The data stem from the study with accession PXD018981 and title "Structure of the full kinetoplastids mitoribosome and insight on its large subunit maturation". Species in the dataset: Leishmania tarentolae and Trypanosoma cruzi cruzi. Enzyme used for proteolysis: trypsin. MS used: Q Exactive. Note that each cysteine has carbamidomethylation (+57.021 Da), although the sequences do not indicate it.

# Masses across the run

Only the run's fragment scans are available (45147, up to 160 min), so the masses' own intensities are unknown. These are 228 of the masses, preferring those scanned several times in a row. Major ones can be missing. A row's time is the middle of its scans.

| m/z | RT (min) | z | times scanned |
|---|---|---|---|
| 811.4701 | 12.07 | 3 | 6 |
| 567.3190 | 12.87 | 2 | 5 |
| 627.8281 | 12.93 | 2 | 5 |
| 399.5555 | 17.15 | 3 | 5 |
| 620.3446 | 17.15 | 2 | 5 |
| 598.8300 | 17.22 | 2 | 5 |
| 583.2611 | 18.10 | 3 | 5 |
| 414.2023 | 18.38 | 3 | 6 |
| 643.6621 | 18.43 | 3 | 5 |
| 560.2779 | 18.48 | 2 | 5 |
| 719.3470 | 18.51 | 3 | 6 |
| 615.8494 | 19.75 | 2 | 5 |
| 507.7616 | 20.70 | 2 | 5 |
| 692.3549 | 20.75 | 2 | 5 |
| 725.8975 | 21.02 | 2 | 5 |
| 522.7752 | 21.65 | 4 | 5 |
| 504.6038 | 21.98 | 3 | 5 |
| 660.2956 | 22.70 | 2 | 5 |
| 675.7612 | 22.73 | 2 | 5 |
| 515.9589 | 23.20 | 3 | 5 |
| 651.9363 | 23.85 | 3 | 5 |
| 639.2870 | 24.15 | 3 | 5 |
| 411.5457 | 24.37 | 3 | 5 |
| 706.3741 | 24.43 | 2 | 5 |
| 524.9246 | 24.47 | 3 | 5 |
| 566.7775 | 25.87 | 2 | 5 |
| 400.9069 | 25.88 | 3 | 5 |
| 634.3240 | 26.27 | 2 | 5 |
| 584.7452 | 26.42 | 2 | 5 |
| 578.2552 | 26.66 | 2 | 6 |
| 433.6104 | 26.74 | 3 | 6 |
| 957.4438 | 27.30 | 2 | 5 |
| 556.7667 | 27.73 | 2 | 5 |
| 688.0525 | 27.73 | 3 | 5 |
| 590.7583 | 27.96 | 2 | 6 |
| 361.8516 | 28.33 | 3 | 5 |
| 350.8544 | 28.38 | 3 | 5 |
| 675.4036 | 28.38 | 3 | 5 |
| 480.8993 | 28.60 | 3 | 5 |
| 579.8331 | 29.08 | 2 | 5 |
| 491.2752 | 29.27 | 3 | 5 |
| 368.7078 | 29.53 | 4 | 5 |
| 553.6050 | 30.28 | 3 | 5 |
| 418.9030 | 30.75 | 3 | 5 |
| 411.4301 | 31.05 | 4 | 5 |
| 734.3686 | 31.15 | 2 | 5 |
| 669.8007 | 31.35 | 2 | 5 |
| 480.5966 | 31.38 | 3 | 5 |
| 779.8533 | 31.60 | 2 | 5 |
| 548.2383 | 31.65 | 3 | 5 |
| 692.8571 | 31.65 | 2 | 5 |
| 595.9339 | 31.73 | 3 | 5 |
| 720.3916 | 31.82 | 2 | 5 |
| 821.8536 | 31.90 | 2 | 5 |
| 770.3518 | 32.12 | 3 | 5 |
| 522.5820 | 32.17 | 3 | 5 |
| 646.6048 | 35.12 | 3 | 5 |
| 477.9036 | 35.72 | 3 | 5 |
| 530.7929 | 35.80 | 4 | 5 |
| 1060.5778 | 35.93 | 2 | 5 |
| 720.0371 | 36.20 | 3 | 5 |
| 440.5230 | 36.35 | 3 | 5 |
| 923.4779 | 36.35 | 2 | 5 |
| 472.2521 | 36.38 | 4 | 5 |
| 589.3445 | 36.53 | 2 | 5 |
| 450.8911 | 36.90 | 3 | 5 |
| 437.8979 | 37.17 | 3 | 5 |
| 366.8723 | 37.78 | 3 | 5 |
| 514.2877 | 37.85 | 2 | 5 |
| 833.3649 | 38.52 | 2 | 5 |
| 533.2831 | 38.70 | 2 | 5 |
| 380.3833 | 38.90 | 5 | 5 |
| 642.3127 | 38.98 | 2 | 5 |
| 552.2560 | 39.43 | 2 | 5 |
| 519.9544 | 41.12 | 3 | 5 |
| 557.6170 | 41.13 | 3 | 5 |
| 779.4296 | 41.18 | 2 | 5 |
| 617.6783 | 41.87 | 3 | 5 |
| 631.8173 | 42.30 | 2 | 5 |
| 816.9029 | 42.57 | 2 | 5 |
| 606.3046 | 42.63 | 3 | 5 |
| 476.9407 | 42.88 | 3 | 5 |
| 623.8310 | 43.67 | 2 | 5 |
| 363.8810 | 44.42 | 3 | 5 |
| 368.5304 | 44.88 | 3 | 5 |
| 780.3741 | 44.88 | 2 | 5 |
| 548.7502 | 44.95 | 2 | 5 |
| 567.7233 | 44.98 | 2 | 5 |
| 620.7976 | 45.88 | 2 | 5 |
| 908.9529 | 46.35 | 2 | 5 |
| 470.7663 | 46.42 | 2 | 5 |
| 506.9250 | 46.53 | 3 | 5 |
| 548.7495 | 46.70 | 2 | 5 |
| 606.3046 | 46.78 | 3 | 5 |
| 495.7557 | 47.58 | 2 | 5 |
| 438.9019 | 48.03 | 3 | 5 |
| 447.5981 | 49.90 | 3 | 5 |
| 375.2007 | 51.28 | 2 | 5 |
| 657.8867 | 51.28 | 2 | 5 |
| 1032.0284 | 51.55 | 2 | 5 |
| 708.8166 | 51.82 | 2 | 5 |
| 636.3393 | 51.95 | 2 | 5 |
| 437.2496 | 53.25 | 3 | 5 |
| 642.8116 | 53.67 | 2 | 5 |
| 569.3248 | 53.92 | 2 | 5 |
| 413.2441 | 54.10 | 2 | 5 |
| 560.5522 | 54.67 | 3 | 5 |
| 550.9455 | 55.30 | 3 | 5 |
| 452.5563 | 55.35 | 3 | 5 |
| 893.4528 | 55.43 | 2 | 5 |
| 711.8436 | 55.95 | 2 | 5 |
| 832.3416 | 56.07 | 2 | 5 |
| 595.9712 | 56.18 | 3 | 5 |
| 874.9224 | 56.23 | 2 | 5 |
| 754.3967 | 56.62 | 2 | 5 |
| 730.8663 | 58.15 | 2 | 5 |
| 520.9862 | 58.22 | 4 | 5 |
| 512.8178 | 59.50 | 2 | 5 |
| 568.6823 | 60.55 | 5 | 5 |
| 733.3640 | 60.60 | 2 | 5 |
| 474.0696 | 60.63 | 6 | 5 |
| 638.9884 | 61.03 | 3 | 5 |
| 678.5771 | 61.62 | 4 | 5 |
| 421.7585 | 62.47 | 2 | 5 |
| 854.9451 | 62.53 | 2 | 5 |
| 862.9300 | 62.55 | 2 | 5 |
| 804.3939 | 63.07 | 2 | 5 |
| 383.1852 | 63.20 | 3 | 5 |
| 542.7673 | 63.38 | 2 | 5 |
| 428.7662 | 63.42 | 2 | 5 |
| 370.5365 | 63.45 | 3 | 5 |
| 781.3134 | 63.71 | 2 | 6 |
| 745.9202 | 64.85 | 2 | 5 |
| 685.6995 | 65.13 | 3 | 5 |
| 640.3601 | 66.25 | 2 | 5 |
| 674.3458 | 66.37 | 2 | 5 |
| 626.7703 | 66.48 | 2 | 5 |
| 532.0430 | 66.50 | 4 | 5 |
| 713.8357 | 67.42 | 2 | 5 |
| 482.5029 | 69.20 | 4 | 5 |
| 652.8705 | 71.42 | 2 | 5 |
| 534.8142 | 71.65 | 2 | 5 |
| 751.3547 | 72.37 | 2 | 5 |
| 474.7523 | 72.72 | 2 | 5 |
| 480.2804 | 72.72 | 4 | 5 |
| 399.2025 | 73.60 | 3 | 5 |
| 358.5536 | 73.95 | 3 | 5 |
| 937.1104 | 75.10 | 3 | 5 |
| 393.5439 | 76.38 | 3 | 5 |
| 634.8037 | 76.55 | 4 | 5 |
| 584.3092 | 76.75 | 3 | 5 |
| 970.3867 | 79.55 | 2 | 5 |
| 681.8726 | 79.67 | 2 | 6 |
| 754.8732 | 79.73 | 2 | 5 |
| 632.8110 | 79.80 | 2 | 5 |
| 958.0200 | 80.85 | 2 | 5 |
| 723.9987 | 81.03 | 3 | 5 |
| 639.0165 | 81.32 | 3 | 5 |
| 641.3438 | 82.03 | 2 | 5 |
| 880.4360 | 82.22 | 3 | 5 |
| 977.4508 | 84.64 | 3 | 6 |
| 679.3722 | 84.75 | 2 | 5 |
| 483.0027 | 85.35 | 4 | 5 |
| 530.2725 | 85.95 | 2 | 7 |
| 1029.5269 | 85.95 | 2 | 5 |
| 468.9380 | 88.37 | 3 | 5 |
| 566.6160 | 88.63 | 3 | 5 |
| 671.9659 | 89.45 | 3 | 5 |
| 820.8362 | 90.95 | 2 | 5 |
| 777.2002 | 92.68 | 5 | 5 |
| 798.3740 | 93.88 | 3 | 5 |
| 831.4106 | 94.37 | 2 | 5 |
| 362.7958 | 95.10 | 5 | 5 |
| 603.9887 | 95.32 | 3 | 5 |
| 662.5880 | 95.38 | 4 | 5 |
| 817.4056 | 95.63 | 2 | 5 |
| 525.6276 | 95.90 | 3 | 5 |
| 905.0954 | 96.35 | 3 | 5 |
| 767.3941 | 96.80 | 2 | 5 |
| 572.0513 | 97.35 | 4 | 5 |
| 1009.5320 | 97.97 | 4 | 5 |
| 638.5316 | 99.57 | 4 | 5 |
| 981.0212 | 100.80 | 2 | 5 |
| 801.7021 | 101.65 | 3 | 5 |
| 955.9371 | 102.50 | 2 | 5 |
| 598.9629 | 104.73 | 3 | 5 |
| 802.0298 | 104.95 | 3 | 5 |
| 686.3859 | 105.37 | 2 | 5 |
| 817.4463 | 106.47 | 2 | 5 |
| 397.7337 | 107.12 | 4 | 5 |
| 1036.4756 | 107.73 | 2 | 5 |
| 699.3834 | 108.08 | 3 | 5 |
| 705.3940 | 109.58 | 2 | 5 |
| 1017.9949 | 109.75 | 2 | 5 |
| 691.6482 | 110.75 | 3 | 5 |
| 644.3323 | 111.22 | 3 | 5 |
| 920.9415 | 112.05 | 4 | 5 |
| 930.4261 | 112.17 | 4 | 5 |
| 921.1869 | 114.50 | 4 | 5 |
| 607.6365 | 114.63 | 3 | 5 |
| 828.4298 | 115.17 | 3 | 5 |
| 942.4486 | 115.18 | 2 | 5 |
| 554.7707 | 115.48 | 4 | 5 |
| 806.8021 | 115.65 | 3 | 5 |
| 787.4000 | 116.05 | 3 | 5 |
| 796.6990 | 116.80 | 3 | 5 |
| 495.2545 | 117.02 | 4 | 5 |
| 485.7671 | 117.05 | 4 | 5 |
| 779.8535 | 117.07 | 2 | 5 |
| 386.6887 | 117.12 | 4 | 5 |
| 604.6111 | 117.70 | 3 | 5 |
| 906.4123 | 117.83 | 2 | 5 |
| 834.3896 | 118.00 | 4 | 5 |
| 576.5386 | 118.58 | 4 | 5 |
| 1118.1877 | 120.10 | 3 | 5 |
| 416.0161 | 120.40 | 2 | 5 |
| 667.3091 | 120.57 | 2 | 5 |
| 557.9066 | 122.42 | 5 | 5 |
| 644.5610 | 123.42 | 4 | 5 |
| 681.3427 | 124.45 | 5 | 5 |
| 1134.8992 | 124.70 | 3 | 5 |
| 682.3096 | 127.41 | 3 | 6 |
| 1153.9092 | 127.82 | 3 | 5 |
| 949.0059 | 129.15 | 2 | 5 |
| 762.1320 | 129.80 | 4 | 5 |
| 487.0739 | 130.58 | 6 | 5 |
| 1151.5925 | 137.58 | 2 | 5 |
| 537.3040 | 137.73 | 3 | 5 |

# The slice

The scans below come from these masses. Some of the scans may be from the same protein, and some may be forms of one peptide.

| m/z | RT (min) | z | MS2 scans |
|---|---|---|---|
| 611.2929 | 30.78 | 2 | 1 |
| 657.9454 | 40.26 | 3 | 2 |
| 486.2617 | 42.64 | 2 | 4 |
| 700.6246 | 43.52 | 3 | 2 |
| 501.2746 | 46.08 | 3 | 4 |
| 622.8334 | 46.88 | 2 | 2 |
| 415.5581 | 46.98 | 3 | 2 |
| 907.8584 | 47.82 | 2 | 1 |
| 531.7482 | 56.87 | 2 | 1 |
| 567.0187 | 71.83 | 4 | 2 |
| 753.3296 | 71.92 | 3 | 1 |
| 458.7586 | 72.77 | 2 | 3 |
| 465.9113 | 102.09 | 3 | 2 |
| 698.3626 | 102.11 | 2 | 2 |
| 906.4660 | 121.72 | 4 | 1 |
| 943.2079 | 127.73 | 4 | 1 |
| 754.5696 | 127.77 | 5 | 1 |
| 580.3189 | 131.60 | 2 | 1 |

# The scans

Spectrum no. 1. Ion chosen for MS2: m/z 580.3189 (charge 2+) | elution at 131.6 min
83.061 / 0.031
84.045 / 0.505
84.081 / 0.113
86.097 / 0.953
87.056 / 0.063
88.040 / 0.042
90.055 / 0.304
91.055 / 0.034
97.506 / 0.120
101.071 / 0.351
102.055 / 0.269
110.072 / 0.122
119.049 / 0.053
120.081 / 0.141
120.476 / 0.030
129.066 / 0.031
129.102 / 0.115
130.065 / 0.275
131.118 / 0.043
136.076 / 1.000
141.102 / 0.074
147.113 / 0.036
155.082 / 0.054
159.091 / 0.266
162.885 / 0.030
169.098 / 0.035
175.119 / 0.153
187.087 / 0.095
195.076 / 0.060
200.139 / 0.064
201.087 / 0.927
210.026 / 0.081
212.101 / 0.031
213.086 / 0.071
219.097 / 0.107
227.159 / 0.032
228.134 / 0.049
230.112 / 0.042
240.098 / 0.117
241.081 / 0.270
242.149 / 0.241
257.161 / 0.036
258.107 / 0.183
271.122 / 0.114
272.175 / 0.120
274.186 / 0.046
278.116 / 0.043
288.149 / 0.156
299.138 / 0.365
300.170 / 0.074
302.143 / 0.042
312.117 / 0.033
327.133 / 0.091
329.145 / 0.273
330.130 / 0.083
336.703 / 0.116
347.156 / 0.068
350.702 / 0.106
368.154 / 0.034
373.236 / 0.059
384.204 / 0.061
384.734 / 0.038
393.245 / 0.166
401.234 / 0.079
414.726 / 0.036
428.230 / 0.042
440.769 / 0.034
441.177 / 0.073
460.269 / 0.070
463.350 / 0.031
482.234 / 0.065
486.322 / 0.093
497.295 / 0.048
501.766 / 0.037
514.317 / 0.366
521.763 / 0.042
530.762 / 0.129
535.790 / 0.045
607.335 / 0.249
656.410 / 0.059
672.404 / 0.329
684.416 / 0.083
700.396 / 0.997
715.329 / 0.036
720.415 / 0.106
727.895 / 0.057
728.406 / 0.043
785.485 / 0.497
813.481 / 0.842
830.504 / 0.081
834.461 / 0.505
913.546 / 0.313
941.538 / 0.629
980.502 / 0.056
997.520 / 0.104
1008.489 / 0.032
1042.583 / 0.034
Matched peaks: y1 +A at 90.055, y2 +E at 219.097, y3 +Q at 347.156, b2 +MR at 288.149, b3 +I at 401.234, b4 +L at 514.317, b5 +W at 700.396, b5²⁺ at 350.702, b6 +L at 813.481, b7 +Q at 941.538, b8²⁺ +E at 535.790, y2-H2O at 201.087, y3-H2O at 329.145, y3-NH3 at 330.130, b2-NH3 at 271.122, b3-NH3 at 384.204, b4-NH3 at 497.295, a3 at 373.236, a4 at 486.322, a5 at 672.404, a6 at 785.485, a7 at 913.546, int(QE-CO) at 230.112, int(QE-H2O) at 240.098, int(LQ) at 242.149, int(QE) at 258.107, int(LW-CO) at 272.175, int(LW) at 300.170, int(WLQ) at 428.230, Imm-E-H2O at 84.045, Imm-L/I at 86.097, Imm-Q at 101.071, Imm-E at 102.055, Imm-W at 159.091
Proposed sequence: MRILWLQEA [99%]
Protein: Uncharacterized protein (C3747_146g35, A0A2V2W7M5, Trypanosoma cruzi)
Likely interfering peptide: YYNIFWVR/2 at m/z 580.80, with y1 at 175.119, y2 at 274.186, b2 at 327.133, b3 at 441.177, y3 at 460.269, y4 at 607.335, y5 at 720.415, y6 at 834.461, y7 at 997.520

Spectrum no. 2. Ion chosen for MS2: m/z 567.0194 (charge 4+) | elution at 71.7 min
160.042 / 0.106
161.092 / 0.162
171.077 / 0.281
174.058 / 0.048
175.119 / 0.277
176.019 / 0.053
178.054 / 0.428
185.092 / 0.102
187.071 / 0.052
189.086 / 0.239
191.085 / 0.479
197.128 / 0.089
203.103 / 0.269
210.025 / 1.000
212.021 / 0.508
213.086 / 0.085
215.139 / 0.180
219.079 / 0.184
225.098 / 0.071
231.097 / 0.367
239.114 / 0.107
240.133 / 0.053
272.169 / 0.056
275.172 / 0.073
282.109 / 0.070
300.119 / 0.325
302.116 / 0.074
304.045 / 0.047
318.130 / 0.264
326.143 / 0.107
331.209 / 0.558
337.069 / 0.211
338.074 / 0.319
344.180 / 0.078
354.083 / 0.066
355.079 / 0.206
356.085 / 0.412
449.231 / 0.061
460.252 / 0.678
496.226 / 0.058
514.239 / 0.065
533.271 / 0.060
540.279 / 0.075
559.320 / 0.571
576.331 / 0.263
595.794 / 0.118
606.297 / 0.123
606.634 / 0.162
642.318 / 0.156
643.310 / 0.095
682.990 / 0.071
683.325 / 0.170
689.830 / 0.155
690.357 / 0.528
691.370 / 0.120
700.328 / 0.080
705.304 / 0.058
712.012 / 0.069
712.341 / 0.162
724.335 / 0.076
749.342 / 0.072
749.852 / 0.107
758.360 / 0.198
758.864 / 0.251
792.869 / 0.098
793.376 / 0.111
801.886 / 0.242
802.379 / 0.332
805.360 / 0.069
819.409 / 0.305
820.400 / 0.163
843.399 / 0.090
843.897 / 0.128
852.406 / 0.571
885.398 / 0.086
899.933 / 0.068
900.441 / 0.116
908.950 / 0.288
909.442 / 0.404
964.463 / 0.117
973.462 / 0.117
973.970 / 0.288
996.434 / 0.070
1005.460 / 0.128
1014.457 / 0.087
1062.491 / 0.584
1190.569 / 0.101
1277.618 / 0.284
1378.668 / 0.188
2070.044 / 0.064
Matched peaks: y1 +R at 175.119, y3 +GV at 331.209, y4 +E at 460.252, y5 +V at 559.320, y6 +M at 690.357, y7 +E at 819.409, y9 +GE at 1005.460, y10 +G at 1062.491, y11 +K at 1190.569, y11²⁺ at 595.794, y12 +S at 1277.618, y13 +T at 1378.668, y13²⁺ at 689.830, y14²⁺ +H at 758.360, y15²⁺ +S at 801.886, y16²⁺ +T at 852.406, y17²⁺ +I at 908.950, y17³⁺ at 606.297, y18²⁺ +E at 973.462, y19³⁺ +T at 682.990, y20³⁺ +S at 712.012, b2 +MS at 219.079, b19²⁺ at 996.434, y7-NH3 at 802.379, y14-NH3²⁺ at 749.852, y15-H2O²⁺ at 792.869, y15-NH3²⁺ at 793.376, y16-H2O²⁺ at 843.399, y16-NH3²⁺ at 843.897, y17-H2O²⁺ at 899.933, y17-NH3²⁺ at 900.441, y18-H2O²⁺ at 964.463, b3-H2O at 302.116, a2 at 191.085, int(ST-CO) at 161.092, int(ST-H2O) at 171.077, int(GE) at 187.071, int(ST) at 189.086, int(IT-H2O) at 197.128, int(TE-CO) at 203.103, int(TE-H2O) at 213.086, int(IT) at 215.139, int(SH) at 225.098, int(TE) at 231.097, int(HT) at 239.114, int(STE-H2O) at 300.119, int(STE) at 318.130, int(TSH) at 326.143, int(TEI) at 344.180, y17³⁺ 13C at 606.634, y19³⁺ 13C at 683.325, y20³⁺ 13C at 712.341, y14²⁺ 13C at 758.864
Proposed sequence: MSTEITSHTSKGGEEMVEGVR [99%]
Protein: Uncharacterized protein (C3747_146g35, A0A2V2W7M5, Trypanosoma cruzi)

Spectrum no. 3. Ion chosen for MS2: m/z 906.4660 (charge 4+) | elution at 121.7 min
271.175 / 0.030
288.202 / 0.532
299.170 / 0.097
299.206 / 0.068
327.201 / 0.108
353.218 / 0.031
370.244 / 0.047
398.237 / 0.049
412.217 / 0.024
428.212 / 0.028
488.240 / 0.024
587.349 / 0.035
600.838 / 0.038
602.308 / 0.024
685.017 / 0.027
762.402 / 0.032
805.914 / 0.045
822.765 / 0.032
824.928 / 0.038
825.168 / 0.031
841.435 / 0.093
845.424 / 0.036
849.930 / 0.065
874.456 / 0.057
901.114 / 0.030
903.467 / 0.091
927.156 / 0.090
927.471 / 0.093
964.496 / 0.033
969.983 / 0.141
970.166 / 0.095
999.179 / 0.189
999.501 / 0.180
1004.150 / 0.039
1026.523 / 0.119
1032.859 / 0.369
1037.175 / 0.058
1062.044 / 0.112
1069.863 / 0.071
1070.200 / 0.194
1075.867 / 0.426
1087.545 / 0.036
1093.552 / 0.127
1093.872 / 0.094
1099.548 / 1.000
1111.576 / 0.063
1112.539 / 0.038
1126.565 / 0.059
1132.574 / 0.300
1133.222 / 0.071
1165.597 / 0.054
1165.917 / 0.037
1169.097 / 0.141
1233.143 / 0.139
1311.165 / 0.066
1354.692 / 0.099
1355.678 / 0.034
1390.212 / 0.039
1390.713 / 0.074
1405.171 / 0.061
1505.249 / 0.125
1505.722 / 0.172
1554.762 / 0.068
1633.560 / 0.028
Matched peaks: y2 +LR at 288.202, y5 +ALD at 587.349, y10²⁺ at 600.838, y13²⁺ +HGE at 762.402, y14²⁺ +S at 805.914, y15²⁺ +A at 841.435, y17²⁺ +QE at 969.983, y18²⁺ +L at 1026.523, y19²⁺ +A at 1062.044, y20²⁺ +V at 1111.576, y21²⁺ +D at 1169.097, y22²⁺ +K at 1233.143, y24²⁺ +GV at 1311.165, y24³⁺ at 874.456, y25²⁺ +S at 1354.692, y25³⁺ at 903.467, y26²⁺ +A at 1390.212, y26³⁺ at 927.156, y27³⁺ +E at 970.166, y28³⁺ +S at 999.179, y29³⁺ +T at 1032.859, y30³⁺ +E at 1075.867, y31³⁺ +A at 1099.548, y32³⁺ +V at 1132.574, y33³⁺ +V at 1165.597, b4 at 327.201, b5 +A at 398.237, b33³⁺ at 1112.539, y2-NH3 at 271.175, b17-NH3 at 1554.762, a4 at 299.206, a5 at 370.244, y26²⁺ 13C at 1390.713
Proposed sequence: GAVVAETSEASGVKDVALQEASHGEQRTVEALDLR [99%]
Protein: Uncharacterized protein (C3747_146g35, A0A2V2W7M5, Trypanosoma cruzi)

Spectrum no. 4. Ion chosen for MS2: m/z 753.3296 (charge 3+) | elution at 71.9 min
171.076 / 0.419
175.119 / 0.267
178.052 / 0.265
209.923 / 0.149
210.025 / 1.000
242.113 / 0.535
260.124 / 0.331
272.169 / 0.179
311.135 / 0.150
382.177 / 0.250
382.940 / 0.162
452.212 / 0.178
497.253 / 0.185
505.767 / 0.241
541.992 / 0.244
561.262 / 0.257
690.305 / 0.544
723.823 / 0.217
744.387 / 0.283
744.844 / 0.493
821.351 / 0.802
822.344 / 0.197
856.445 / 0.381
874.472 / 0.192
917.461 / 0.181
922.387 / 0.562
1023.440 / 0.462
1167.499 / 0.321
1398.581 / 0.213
Matched peaks: y1 +R at 175.119, y4 +EEQ at 561.262, y5 +E at 690.305, y6 +M at 821.351, y7 +T at 922.387, y8 +T at 1023.440, y10 +GS at 1167.499, y13 +SGS at 1398.581, b3 +TSA at 260.124, b2-H2O at 171.076, b3-H2O at 242.113
Proposed sequence: TSAIEADATSGSGSTTMEEEQR [90%]
Protein: Uncharacterized protein (C3747_146g35, A0A2V2W7M5, Trypanosoma cruzi)

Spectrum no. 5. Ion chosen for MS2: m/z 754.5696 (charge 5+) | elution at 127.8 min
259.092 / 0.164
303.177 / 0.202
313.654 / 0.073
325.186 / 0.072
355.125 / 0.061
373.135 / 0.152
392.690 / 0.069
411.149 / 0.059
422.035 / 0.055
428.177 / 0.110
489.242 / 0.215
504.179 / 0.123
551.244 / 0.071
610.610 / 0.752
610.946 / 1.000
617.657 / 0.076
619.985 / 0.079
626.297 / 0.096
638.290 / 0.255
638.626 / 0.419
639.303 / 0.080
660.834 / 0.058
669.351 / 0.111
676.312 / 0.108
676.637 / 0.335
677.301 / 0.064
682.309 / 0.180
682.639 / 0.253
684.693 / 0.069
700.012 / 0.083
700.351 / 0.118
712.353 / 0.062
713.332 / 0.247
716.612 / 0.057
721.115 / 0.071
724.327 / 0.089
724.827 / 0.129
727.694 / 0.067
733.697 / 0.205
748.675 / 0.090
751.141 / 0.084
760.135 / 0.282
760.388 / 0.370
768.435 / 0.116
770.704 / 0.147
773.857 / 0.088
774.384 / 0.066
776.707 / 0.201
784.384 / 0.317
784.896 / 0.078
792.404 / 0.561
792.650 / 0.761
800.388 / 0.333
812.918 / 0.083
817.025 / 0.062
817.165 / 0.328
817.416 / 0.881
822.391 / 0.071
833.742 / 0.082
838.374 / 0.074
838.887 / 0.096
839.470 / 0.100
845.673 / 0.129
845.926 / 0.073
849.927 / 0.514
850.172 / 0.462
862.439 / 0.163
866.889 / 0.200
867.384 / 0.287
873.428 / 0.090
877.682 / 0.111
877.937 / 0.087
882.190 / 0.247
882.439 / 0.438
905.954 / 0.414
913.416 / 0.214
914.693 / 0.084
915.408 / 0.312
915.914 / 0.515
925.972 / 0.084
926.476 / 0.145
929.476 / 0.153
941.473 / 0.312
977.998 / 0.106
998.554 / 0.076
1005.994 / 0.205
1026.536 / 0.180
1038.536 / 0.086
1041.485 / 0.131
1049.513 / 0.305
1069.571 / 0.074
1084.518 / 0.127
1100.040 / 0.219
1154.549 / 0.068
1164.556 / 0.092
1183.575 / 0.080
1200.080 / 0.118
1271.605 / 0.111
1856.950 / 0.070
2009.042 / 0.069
Matched peaks: y2 +QR at 303.177, y4 +GE at 489.242, y5 +H at 626.297, y5²⁺ at 313.654, y6 +S at 713.332, y7²⁺ +A at 392.690, y8 +E at 913.416, y9 +Q at 1041.485, y10 +L at 1154.549, y16²⁺ at 862.439, y17²⁺ +S at 905.954, y18²⁺ +A at 941.473, y19²⁺ +E at 1005.994, y20²⁺ +S at 1049.513, y20³⁺ at 700.012, y21²⁺ +T at 1100.040, y21³⁺ at 733.697, y22²⁺ +E at 1164.556, y22³⁺ at 776.707, y23²⁺ +A at 1200.080, y23³⁺ at 800.388, b4 at 373.135, b5 +M at 504.179, b13 at 1271.605, b4-H2O at 355.125, b15-H2O²⁺ at 712.353, y20³⁺ 13C at 700.351
Proposed sequence: GGEEMVEGVRGAVVAETSEASGVKDVALQEASHGEQR [99%]
Protein: Uncharacterized protein (C3747_146g35, A0A2V2W7M5, Trypanosoma cruzi)

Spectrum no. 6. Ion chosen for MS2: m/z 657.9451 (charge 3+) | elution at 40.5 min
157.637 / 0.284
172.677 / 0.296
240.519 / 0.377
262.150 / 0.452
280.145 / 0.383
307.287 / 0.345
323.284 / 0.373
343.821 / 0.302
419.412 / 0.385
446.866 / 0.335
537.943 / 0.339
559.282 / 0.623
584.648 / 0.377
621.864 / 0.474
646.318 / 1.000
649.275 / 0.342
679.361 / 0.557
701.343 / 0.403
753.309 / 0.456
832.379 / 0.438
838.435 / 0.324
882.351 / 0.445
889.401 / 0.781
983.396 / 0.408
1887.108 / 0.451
Matched peaks: y2 +SR at 262.150, y5 +PAE at 559.282, y5²⁺ at 280.145, y6 +S at 646.318, y8 +GE at 832.379, y9 +G at 889.401, b6 at 753.309, b7 +E at 882.351
Proposed sequence: RYCSGEEEAGGESPAESR selected as M+1 [90%]
Protein: Uncharacterized protein (C3747_146g35, A0A2V2W7M5, Trypanosoma cruzi)

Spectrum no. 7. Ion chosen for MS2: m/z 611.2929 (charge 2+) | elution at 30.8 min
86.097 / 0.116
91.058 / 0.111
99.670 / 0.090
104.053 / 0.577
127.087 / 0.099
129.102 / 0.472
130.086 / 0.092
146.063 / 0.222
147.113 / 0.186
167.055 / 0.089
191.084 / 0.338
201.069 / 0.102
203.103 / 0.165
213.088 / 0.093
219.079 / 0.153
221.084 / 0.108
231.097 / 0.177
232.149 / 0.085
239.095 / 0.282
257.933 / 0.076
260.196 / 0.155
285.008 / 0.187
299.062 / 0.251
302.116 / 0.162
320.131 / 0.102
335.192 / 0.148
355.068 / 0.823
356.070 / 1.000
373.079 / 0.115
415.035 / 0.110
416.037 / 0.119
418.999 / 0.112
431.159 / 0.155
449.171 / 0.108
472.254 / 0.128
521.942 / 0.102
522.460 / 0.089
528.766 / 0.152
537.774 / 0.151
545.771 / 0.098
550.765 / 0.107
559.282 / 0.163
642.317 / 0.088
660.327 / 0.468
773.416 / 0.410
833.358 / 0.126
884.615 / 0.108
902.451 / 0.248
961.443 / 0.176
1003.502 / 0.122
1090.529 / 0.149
Matched peaks: y1 +K at 147.113, y3 +TS at 335.192, y4 +H at 472.254, y5 +S at 559.282, y6 +T at 660.327, y7 +I at 773.416, y8 +E at 902.451, y9 +T at 1003.502, y10 +S at 1090.529, y10²⁺ at 545.771, b2 +MS at 219.079, b3 +T at 320.131, b4 +E at 449.171, y1-H2O at 129.102, y1-NH3 at 130.086, y6-H2O at 642.317, b2-H2O at 201.069, b3-H2O at 302.116, b4-H2O at 431.159, a2 at 191.084, int(TE-CO) at 203.103, int(TE-H2O) at 213.088, int(TE) at 231.097, Imm-L/I at 86.097, Imm-M at 104.053
Proposed sequence: MSTEITSHTSK [99%]
Protein: Uncharacterized protein (C3747_146g35, A0A2V2W7M5, Trypanosoma cruzi)

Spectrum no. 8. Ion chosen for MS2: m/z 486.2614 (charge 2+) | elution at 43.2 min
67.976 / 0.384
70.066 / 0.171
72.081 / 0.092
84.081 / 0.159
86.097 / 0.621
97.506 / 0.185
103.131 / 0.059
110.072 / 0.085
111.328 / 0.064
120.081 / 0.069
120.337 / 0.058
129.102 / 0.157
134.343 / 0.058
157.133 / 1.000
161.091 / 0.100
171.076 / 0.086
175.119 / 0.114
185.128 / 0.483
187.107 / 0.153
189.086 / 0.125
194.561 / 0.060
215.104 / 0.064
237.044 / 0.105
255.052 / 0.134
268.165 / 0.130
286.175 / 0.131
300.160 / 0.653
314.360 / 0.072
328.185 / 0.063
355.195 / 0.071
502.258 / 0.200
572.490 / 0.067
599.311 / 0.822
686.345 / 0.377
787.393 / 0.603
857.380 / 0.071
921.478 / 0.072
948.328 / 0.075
Matched peaks: y1 +R at 175.119, y4 +PTE at 502.258, y5 +P at 599.311, y5²⁺ at 300.160, y6 +S at 686.345, y7 +T at 787.393, b2 +AL at 185.128, b3 +T at 286.175, b3-H2O at 268.165, b4-H2O at 355.195, a2 at 157.133, int(TS-CO) at 161.091, int(TS-H2O) at 171.076, int(TS) at 189.086, Imm-P at 70.066, Imm-L/I at 86.097
Proposed sequence: ALTSPPTER [98%]
Protein: Uncharacterized protein (C3747_146g35, A0A2V2W7M5, Trypanosoma cruzi)

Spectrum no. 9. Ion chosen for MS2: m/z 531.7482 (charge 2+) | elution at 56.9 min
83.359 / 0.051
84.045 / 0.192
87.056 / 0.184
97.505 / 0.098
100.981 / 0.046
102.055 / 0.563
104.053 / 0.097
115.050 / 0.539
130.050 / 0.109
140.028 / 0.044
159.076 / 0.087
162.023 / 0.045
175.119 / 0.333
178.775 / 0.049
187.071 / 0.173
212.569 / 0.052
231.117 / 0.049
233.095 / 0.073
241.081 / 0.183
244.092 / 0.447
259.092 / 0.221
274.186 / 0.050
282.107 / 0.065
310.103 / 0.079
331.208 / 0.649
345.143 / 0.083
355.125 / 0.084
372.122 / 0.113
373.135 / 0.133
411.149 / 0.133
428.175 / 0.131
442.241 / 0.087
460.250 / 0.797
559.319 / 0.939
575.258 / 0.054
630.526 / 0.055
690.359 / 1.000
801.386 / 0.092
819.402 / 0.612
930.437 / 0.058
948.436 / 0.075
Against scan 2, this peptide measures about 1202.57 Da lighter. Shared peaks include scan 2's y1, y3, y4, y5, y6 and y7.
Matched peaks: y1 +R at 175.119, y2 +V at 274.186, y3 +G at 331.208, y4 +E at 460.250, y5 +V at 559.319, y6 +M at 690.359, y7 +E at 819.402, y8 +E at 948.436, b2 +GG at 115.050, b3 +E at 244.092, b4 +E at 373.135, y4-H2O at 442.241, y7-H2O at 801.386, y8-H2O at 930.437, b4-H2O at 355.125, a2 at 87.056, a4 at 345.143, int(GE-CO) at 159.076, int(GE) at 187.071, int(MV) at 231.117, int(EE-H2O) at 241.081, int(EE) at 259.092, Imm-E-H2O at 84.045, Imm-E at 102.055, Imm-M at 104.053
Proposed sequence: GGEEMVEGVR [99%]
Protein: Uncharacterized protein (C3747_146g35, A0A2V2W7M5, Trypanosoma cruzi)

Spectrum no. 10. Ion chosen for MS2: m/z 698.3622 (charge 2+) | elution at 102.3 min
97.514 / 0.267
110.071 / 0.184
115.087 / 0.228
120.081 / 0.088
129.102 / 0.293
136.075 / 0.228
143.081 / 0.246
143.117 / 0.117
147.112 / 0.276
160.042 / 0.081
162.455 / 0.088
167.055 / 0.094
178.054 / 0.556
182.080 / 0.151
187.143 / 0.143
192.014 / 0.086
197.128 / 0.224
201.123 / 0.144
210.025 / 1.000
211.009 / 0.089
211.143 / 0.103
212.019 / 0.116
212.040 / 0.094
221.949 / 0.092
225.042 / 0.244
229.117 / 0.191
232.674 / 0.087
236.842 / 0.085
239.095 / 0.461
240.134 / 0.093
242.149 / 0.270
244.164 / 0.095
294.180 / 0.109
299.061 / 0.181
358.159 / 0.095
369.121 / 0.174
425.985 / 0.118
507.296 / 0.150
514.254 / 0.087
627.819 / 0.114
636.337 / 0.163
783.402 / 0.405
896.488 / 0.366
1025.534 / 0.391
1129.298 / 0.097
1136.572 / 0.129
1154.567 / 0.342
Matched peaks: y1 +K at 147.112, y4 +KTM at 507.296, y5 +E at 636.337, y6 +F at 783.402, y7 +L at 896.488, y8 +E at 1025.534, y9 +E at 1154.567, b2 +AA at 143.081, b3 +V at 242.149, y1-H2O at 129.102, y9-H2O at 1136.572, a2 at 115.087, int(VEE) at 358.159, Imm-F at 120.081
Proposed sequence: AAVEELFEKTMK [99%]
Protein: Uncharacterized protein (C3747_146g35, A0A2V2W7M5, Trypanosoma cruzi)

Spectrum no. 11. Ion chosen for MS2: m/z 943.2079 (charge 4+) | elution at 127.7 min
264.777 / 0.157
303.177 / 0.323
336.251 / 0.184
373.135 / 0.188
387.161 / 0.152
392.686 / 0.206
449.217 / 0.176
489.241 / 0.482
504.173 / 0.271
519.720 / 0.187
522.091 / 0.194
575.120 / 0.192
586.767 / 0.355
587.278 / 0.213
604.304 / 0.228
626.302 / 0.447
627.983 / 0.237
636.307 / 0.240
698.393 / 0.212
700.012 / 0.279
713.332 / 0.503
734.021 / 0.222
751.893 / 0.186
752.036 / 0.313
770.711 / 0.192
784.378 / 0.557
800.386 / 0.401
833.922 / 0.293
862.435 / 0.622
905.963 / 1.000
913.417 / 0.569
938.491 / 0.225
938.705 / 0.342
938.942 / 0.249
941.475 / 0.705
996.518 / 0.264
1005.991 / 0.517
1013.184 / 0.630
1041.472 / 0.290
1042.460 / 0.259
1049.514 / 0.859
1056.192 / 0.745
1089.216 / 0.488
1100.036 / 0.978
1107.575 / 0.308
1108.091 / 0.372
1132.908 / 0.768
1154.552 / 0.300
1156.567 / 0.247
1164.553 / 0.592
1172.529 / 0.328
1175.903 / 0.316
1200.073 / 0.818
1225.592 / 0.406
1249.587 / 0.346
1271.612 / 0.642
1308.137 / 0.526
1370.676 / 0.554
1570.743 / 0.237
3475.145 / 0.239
Matched peaks: y2 +QR at 303.177, y4 +GE at 489.241, y5 +H at 626.302, y6 +S at 713.332, y7 +A at 784.378, y7²⁺ at 392.686, y8 +E at 913.417, y9 +Q at 1041.472, y10 +L at 1154.552, y11 +A at 1225.592, y15²⁺ at 833.922, y16²⁺ +G at 862.435, y17²⁺ +S at 905.963, y17³⁺ at 604.304, y18²⁺ +A at 941.475, y18³⁺ at 627.983, y19²⁺ +E at 1005.991, y20²⁺ +S at 1049.514, y20³⁺ at 700.012, y21²⁺ +T at 1100.036, y22²⁺ +E at 1164.553, y23²⁺ +A at 1200.073, y23³⁺ at 800.386, y24²⁺ +V at 1249.587, y30³⁺ at 1013.184, y31³⁺ +E at 1056.192, y32³⁺ +V at 1089.216, y33³⁺ +M at 1132.908, y34³⁺ +E at 1175.903, b4 at 373.135, b5 +M at 504.173, b12 at 1172.529, b12²⁺ at 586.767, b13 +V at 1271.612, b13²⁺ at 636.307, b14 +V at 1370.676, b16 +AE at 1570.743, b27²⁺ at 1308.137, b24-H2O²⁺ at 1156.567, precursor-NH3⁴⁺ at 938.705
Proposed sequence: GGEEMVEGVRGAVVAETSEASGVKDVALQEASHGEQR selected as M+1 [99%]
Protein: Uncharacterized protein (C3747_146g35, A0A2V2W7M5, Trypanosoma cruzi)

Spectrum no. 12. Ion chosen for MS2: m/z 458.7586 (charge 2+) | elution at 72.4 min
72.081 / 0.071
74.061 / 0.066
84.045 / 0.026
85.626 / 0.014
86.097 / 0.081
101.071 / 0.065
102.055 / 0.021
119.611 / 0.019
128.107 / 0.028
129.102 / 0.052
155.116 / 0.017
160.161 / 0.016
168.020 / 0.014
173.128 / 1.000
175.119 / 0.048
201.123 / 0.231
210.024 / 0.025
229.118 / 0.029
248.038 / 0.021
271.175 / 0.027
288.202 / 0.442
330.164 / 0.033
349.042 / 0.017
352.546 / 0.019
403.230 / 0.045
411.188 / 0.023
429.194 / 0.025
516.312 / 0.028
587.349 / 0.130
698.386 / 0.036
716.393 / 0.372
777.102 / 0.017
Matched peaks: y1 +R at 175.119, y2 +L at 288.202, y3 +D at 403.230, y4 +L at 516.312, y5 +A at 587.349, y6 +E at 716.393, b2 +TV at 201.123, b3 +E at 330.164, y2-NH3 at 271.175, y6-H2O at 698.386, a1 at 74.061, a2 at 173.128, int(VE) at 229.118, int(EALD) at 429.194, Imm-V at 72.081, Imm-E-H2O at 84.045, Imm-L/I at 86.097, Imm-E at 102.055
Proposed sequence: TVEALDLR [99%]
Protein: Uncharacterized protein (C3747_146g35, A0A2V2W7M5, Trypanosoma cruzi)

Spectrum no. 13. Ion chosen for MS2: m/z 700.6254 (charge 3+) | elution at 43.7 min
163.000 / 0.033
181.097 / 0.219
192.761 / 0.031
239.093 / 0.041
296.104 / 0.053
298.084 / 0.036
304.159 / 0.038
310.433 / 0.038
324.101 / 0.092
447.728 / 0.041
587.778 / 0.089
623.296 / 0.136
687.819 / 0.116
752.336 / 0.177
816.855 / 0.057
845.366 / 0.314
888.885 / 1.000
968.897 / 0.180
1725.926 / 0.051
Matched peaks: y2 +ER at 304.159, y11²⁺ at 587.778, y12²⁺ +A at 623.296, y13²⁺ +E at 687.819, y14²⁺ +E at 752.336, y15²⁺ +E at 816.855, y16²⁺ +G at 845.366, y17²⁺ +S at 888.885, y18²⁺ +C at 968.897, b2 +YC at 324.101, a2 at 296.104
Proposed sequence: YCSGEEEAGGESPAESRER [99%]
Protein: Uncharacterized protein (C3747_146g35, A0A2V2W7M5, Trypanosoma cruzi)

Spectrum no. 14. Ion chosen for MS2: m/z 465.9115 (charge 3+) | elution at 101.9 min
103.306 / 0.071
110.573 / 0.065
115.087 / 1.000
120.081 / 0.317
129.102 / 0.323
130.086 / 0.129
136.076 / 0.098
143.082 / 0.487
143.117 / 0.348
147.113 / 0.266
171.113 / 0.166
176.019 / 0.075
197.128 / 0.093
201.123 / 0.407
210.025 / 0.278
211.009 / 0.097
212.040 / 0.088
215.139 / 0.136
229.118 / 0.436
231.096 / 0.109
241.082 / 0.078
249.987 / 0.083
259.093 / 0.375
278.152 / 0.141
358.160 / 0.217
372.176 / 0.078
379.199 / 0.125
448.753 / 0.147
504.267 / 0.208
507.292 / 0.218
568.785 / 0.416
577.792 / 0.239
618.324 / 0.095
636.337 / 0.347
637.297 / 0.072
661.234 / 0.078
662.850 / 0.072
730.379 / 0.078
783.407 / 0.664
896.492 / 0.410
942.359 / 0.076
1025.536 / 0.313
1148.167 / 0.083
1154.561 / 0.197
The same neutral mass as scan 10, in a different charge state and at about the same time. Recurring here: scan 10's b2, y1, y4, y5, y6, y7, y8 and y9.
Matched peaks: y1 +K at 147.113, y2 +M at 278.152, y3 +T at 379.199, y4 +K at 507.292, y5 +E at 636.337, y6 +F at 783.407, y7 +L at 896.492, y7²⁺ at 448.753, y8 +E at 1025.536, y9 +E at 1154.561, y9²⁺ at 577.792, y11²⁺ +AV at 662.850, b2 +AA at 143.082, y1-H2O at 129.102, y1-NH3 at 130.086, y5-H2O at 618.324, y8-H2O²⁺ at 504.267, y9-H2O²⁺ at 568.785, a2 at 115.087, int(AV-CO) at 143.117, int(AV) at 171.113, int(VE-CO) at 201.123, int(VE) at 229.118, int(EE-CO) at 231.096, int(EE-H2O) at 241.082, int(EE) at 259.093, int(VEE) at 358.160, int(EEL) at 372.176, Imm-F at 120.081
Proposed sequence: AAVEELFEKTMK [99%]
Protein: Uncharacterized protein (C3747_146g35, A0A2V2W7M5, Trypanosoma cruzi)

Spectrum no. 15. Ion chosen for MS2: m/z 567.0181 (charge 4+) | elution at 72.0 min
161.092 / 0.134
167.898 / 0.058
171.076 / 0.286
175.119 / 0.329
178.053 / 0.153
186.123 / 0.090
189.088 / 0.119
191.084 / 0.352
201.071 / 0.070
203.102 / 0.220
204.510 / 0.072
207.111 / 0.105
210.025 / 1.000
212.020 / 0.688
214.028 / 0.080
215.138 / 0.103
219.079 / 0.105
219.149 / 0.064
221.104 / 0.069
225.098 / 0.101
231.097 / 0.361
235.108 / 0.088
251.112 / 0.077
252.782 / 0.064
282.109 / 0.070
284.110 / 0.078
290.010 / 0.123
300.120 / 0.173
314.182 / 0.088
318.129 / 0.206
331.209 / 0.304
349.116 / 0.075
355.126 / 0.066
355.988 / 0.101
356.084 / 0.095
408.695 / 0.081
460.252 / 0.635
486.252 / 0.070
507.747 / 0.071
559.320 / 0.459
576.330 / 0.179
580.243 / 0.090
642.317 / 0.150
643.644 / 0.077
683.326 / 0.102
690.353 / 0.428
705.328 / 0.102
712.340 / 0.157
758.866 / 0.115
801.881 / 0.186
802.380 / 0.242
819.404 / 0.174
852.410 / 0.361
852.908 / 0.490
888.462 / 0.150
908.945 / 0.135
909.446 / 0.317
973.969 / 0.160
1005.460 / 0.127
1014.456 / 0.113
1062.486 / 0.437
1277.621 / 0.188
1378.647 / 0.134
The same precursor as scan 2 and at about the same time. Shared peaks include scan 2's y7, y9, y10, y12, y13, y15²⁺, y16²⁺ and y17²⁺.
Matched peaks: y1 +R at 175.119, y3 +GV at 331.209, y4 +E at 460.252, y5 +V at 559.320, y6 +M at 690.353, y7 +E at 819.404, y9 +GE at 1005.460, y10 +G at 1062.486, y12 +SK at 1277.621, y13 +T at 1378.647, y15²⁺ +SH at 801.881, y16²⁺ +T at 852.410, y17²⁺ +I at 908.945, b2 +MS at 219.079, y3-NH3 at 314.182, y7-NH3 at 802.380, b2-H2O at 201.071, a2 at 191.084, int(STE-H2O) at 300.120, int(STE) at 318.129, y16²⁺ 13C at 852.908
Proposed sequence: MSTEITSHTSKGGEEMVEGVR [99%]
Protein: Uncharacterized protein (C3747_146g35, A0A2V2W7M5, Trypanosoma cruzi)

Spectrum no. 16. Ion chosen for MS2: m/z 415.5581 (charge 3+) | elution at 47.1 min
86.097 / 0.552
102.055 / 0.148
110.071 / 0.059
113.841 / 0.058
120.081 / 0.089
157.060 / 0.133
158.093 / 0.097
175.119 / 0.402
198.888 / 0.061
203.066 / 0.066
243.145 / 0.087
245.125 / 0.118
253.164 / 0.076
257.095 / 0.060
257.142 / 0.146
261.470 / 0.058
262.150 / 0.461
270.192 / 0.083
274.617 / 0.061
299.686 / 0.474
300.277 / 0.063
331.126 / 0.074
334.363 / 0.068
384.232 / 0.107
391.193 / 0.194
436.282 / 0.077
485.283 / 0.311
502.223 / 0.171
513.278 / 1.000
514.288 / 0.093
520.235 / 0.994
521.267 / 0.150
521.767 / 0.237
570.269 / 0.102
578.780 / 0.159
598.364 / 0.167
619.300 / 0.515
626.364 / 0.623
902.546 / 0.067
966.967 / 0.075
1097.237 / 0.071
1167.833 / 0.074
Matched peaks: y1 +R at 175.119, y2 +S at 262.150, y3 +E at 391.193, y4 +E at 520.235, y5 +V at 619.300, b2 +LR at 270.192, b3 +N at 384.232, b4 +E at 513.278, b4²⁺ at 257.142, b5 +L at 626.364, y1-NH3 at 158.093, y2-NH3 at 245.125, y4-H2O at 502.223, b2-NH3 at 253.164, a4 at 485.283, a5 at 598.364, Imm-L/I at 86.097, Imm-E at 102.055
Proposed sequence: LRNELVEESR [99%]
Protein: Uncharacterized protein (C3747_146g35, A0A2V2W7M5, Trypanosoma cruzi)

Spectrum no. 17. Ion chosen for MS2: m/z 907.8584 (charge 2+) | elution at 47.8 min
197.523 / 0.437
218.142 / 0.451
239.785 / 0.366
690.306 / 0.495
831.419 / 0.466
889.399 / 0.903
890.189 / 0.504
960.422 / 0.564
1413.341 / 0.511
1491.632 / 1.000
Matched peaks: y9 at 889.399, y10 +A at 960.422, y15 at 1491.632
Proposed sequence: YCSGEEEAGGESPAESR [60%]
Protein: Uncharacterized protein (C3747_146g35, A0A2V2W7M5, Trypanosoma cruzi), if the peptide is right

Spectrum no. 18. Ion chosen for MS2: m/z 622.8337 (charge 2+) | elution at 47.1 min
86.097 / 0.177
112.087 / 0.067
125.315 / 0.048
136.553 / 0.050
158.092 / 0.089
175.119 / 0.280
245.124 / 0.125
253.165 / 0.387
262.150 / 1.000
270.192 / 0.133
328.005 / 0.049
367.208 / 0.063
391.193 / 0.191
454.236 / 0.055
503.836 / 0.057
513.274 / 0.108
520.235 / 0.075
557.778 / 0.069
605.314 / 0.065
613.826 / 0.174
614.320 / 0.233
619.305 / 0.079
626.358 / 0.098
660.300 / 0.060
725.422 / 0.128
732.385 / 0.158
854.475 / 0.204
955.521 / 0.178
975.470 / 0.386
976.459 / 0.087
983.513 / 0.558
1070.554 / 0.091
The same neutral mass as scan 16, at another charge and at about the same time. Recurring here: that scan's b2, b4, b5, y1, y2, y3, y4 and y5.
Matched peaks: y1 +R at 175.119, y2 +S at 262.150, y3 +E at 391.193, y4 +E at 520.235, y5 +V at 619.305, y6 +L at 732.385, y8 +NE at 975.470, b2 +LR at 270.192, b4 +NE at 513.274, b5 +L at 626.358, b6 +V at 725.422, b7 +E at 854.475, b8 +E at 983.513, b9 +S at 1070.554, y1-NH3 at 158.092, y2-NH3 at 245.124, y9-NH3²⁺ at 557.778, b2-NH3 at 253.165, b3-NH3 at 367.208, a8 at 955.521, precursor-H2O²⁺ at 613.826, precursor-NH3²⁺ at 614.320, Imm-L/I at 86.097, Imm-R-NH3 at 112.087
Proposed sequence: LRNELVEESR [99%]
Protein: Uncharacterized protein (C3747_146g35, A0A2V2W7M5, Trypanosoma cruzi)

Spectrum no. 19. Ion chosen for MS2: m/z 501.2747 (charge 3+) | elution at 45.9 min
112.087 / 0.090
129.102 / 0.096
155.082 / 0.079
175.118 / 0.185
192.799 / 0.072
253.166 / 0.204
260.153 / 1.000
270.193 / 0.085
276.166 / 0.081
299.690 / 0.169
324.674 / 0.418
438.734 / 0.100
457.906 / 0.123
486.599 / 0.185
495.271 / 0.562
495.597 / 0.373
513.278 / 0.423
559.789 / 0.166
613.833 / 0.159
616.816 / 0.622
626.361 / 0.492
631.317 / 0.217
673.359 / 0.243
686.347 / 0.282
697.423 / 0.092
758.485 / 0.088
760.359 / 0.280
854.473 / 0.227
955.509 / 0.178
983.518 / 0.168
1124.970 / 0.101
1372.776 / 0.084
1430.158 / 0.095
Compared with scan 18, the neutral mass is about 257.15 Da heavier. Recurring here: scan 18's b2, b4, b5, b7, b8 and y1.
Matched peaks: y1 +R at 175.118, y2 +T at 276.166, y4²⁺ +SR at 260.153, y5²⁺ +E at 324.674, y7²⁺ +VE at 438.734, y8²⁺ +L at 495.271, y9²⁺ +E at 559.789, y10²⁺ +N at 616.816, b2 +LR at 270.193, b4 +NE at 513.278, b5 +L at 626.361, b7 +VE at 854.473, b8 +E at 983.518, b10²⁺ +SR at 613.833, y5-NH3 at 631.317, y6-NH3 at 760.359, y11-NH3²⁺ at 686.347, b2-NH3 at 253.166, precursor-NH3³⁺ at 495.597, Imm-R-NH3 at 112.087
Proposed sequence: LRNELVEESRTR [99%]
Protein: Uncharacterized protein (C3747_146g35, A0A2V2W7M5, Trypanosoma cruzi)

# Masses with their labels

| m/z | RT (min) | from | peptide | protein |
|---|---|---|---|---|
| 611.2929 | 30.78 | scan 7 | MSTEITSHTSK | Uncharacterized protein (A0A2V2W7M5) |
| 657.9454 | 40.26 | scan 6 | RYCSGEEEAGGESPAESR selected as M+1 | Uncharacterized protein (A0A2V2W7M5) |
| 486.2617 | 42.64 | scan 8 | ALTSPPTER | Uncharacterized protein (A0A2V2W7M5) |
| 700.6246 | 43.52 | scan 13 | YCSGEEEAGGESPAESRER | Uncharacterized protein (A0A2V2W7M5) |
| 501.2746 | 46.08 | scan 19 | LRNELVEESRTR | Uncharacterized protein (A0A2V2W7M5) |
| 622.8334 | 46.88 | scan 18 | LRNELVEESR | Uncharacterized protein (A0A2V2W7M5) |
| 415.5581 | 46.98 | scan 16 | LRNELVEESR | Uncharacterized protein (A0A2V2W7M5) |
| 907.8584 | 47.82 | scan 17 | YCSGEEEAGGESPAESR (uncertain) | Uncharacterized protein (A0A2V2W7M5), if the peptide is right |
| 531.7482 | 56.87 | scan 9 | GGEEMVEGVR | Uncharacterized protein (A0A2V2W7M5) |
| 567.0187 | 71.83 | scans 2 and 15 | MSTEITSHTSKGGEEMVEGVR | Uncharacterized protein (A0A2V2W7M5) |
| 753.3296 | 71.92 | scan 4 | TSAIEADATSGSGSTTMEEEQR | Uncharacterized protein (A0A2V2W7M5) |
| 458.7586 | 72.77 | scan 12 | TVEALDLR | Uncharacterized protein (A0A2V2W7M5) |
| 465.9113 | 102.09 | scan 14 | AAVEELFEKTMK | Uncharacterized protein (A0A2V2W7M5) |
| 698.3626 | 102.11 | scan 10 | AAVEELFEKTMK | Uncharacterized protein (A0A2V2W7M5) |
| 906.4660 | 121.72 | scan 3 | GAVVAETSEASGVKDVALQEASHGEQRTVEALDLR | Uncharacterized protein (A0A2V2W7M5) |
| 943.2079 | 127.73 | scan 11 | GGEEMVEGVRGAVVAETSEASGVKDVALQEASHGEQR selected as M+1 | Uncharacterized protein (A0A2V2W7M5) |
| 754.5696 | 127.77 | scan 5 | GGEEMVEGVRGAVVAETSEASGVKDVALQEASHGEQR | Uncharacterized protein (A0A2V2W7M5) |
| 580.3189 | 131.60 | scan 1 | MRILWLQEA | Uncharacterized protein (A0A2V2W7M5) |

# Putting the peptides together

- Scans 1, 2, 3, 4, 5, 6, 7, 8, 9, 10, 11, 12, 13, 14, 15, 16, 18 and 19: 14 peptides of Uncharacterized protein (C3747_146g35, A0A2V2W7M5, Trypanosoma cruzi). These scans cover residues 420-441, 449-504, 517-525, 550-569, 641-664 and 669-677 of its 677 residues. Scan 17 may belong here too.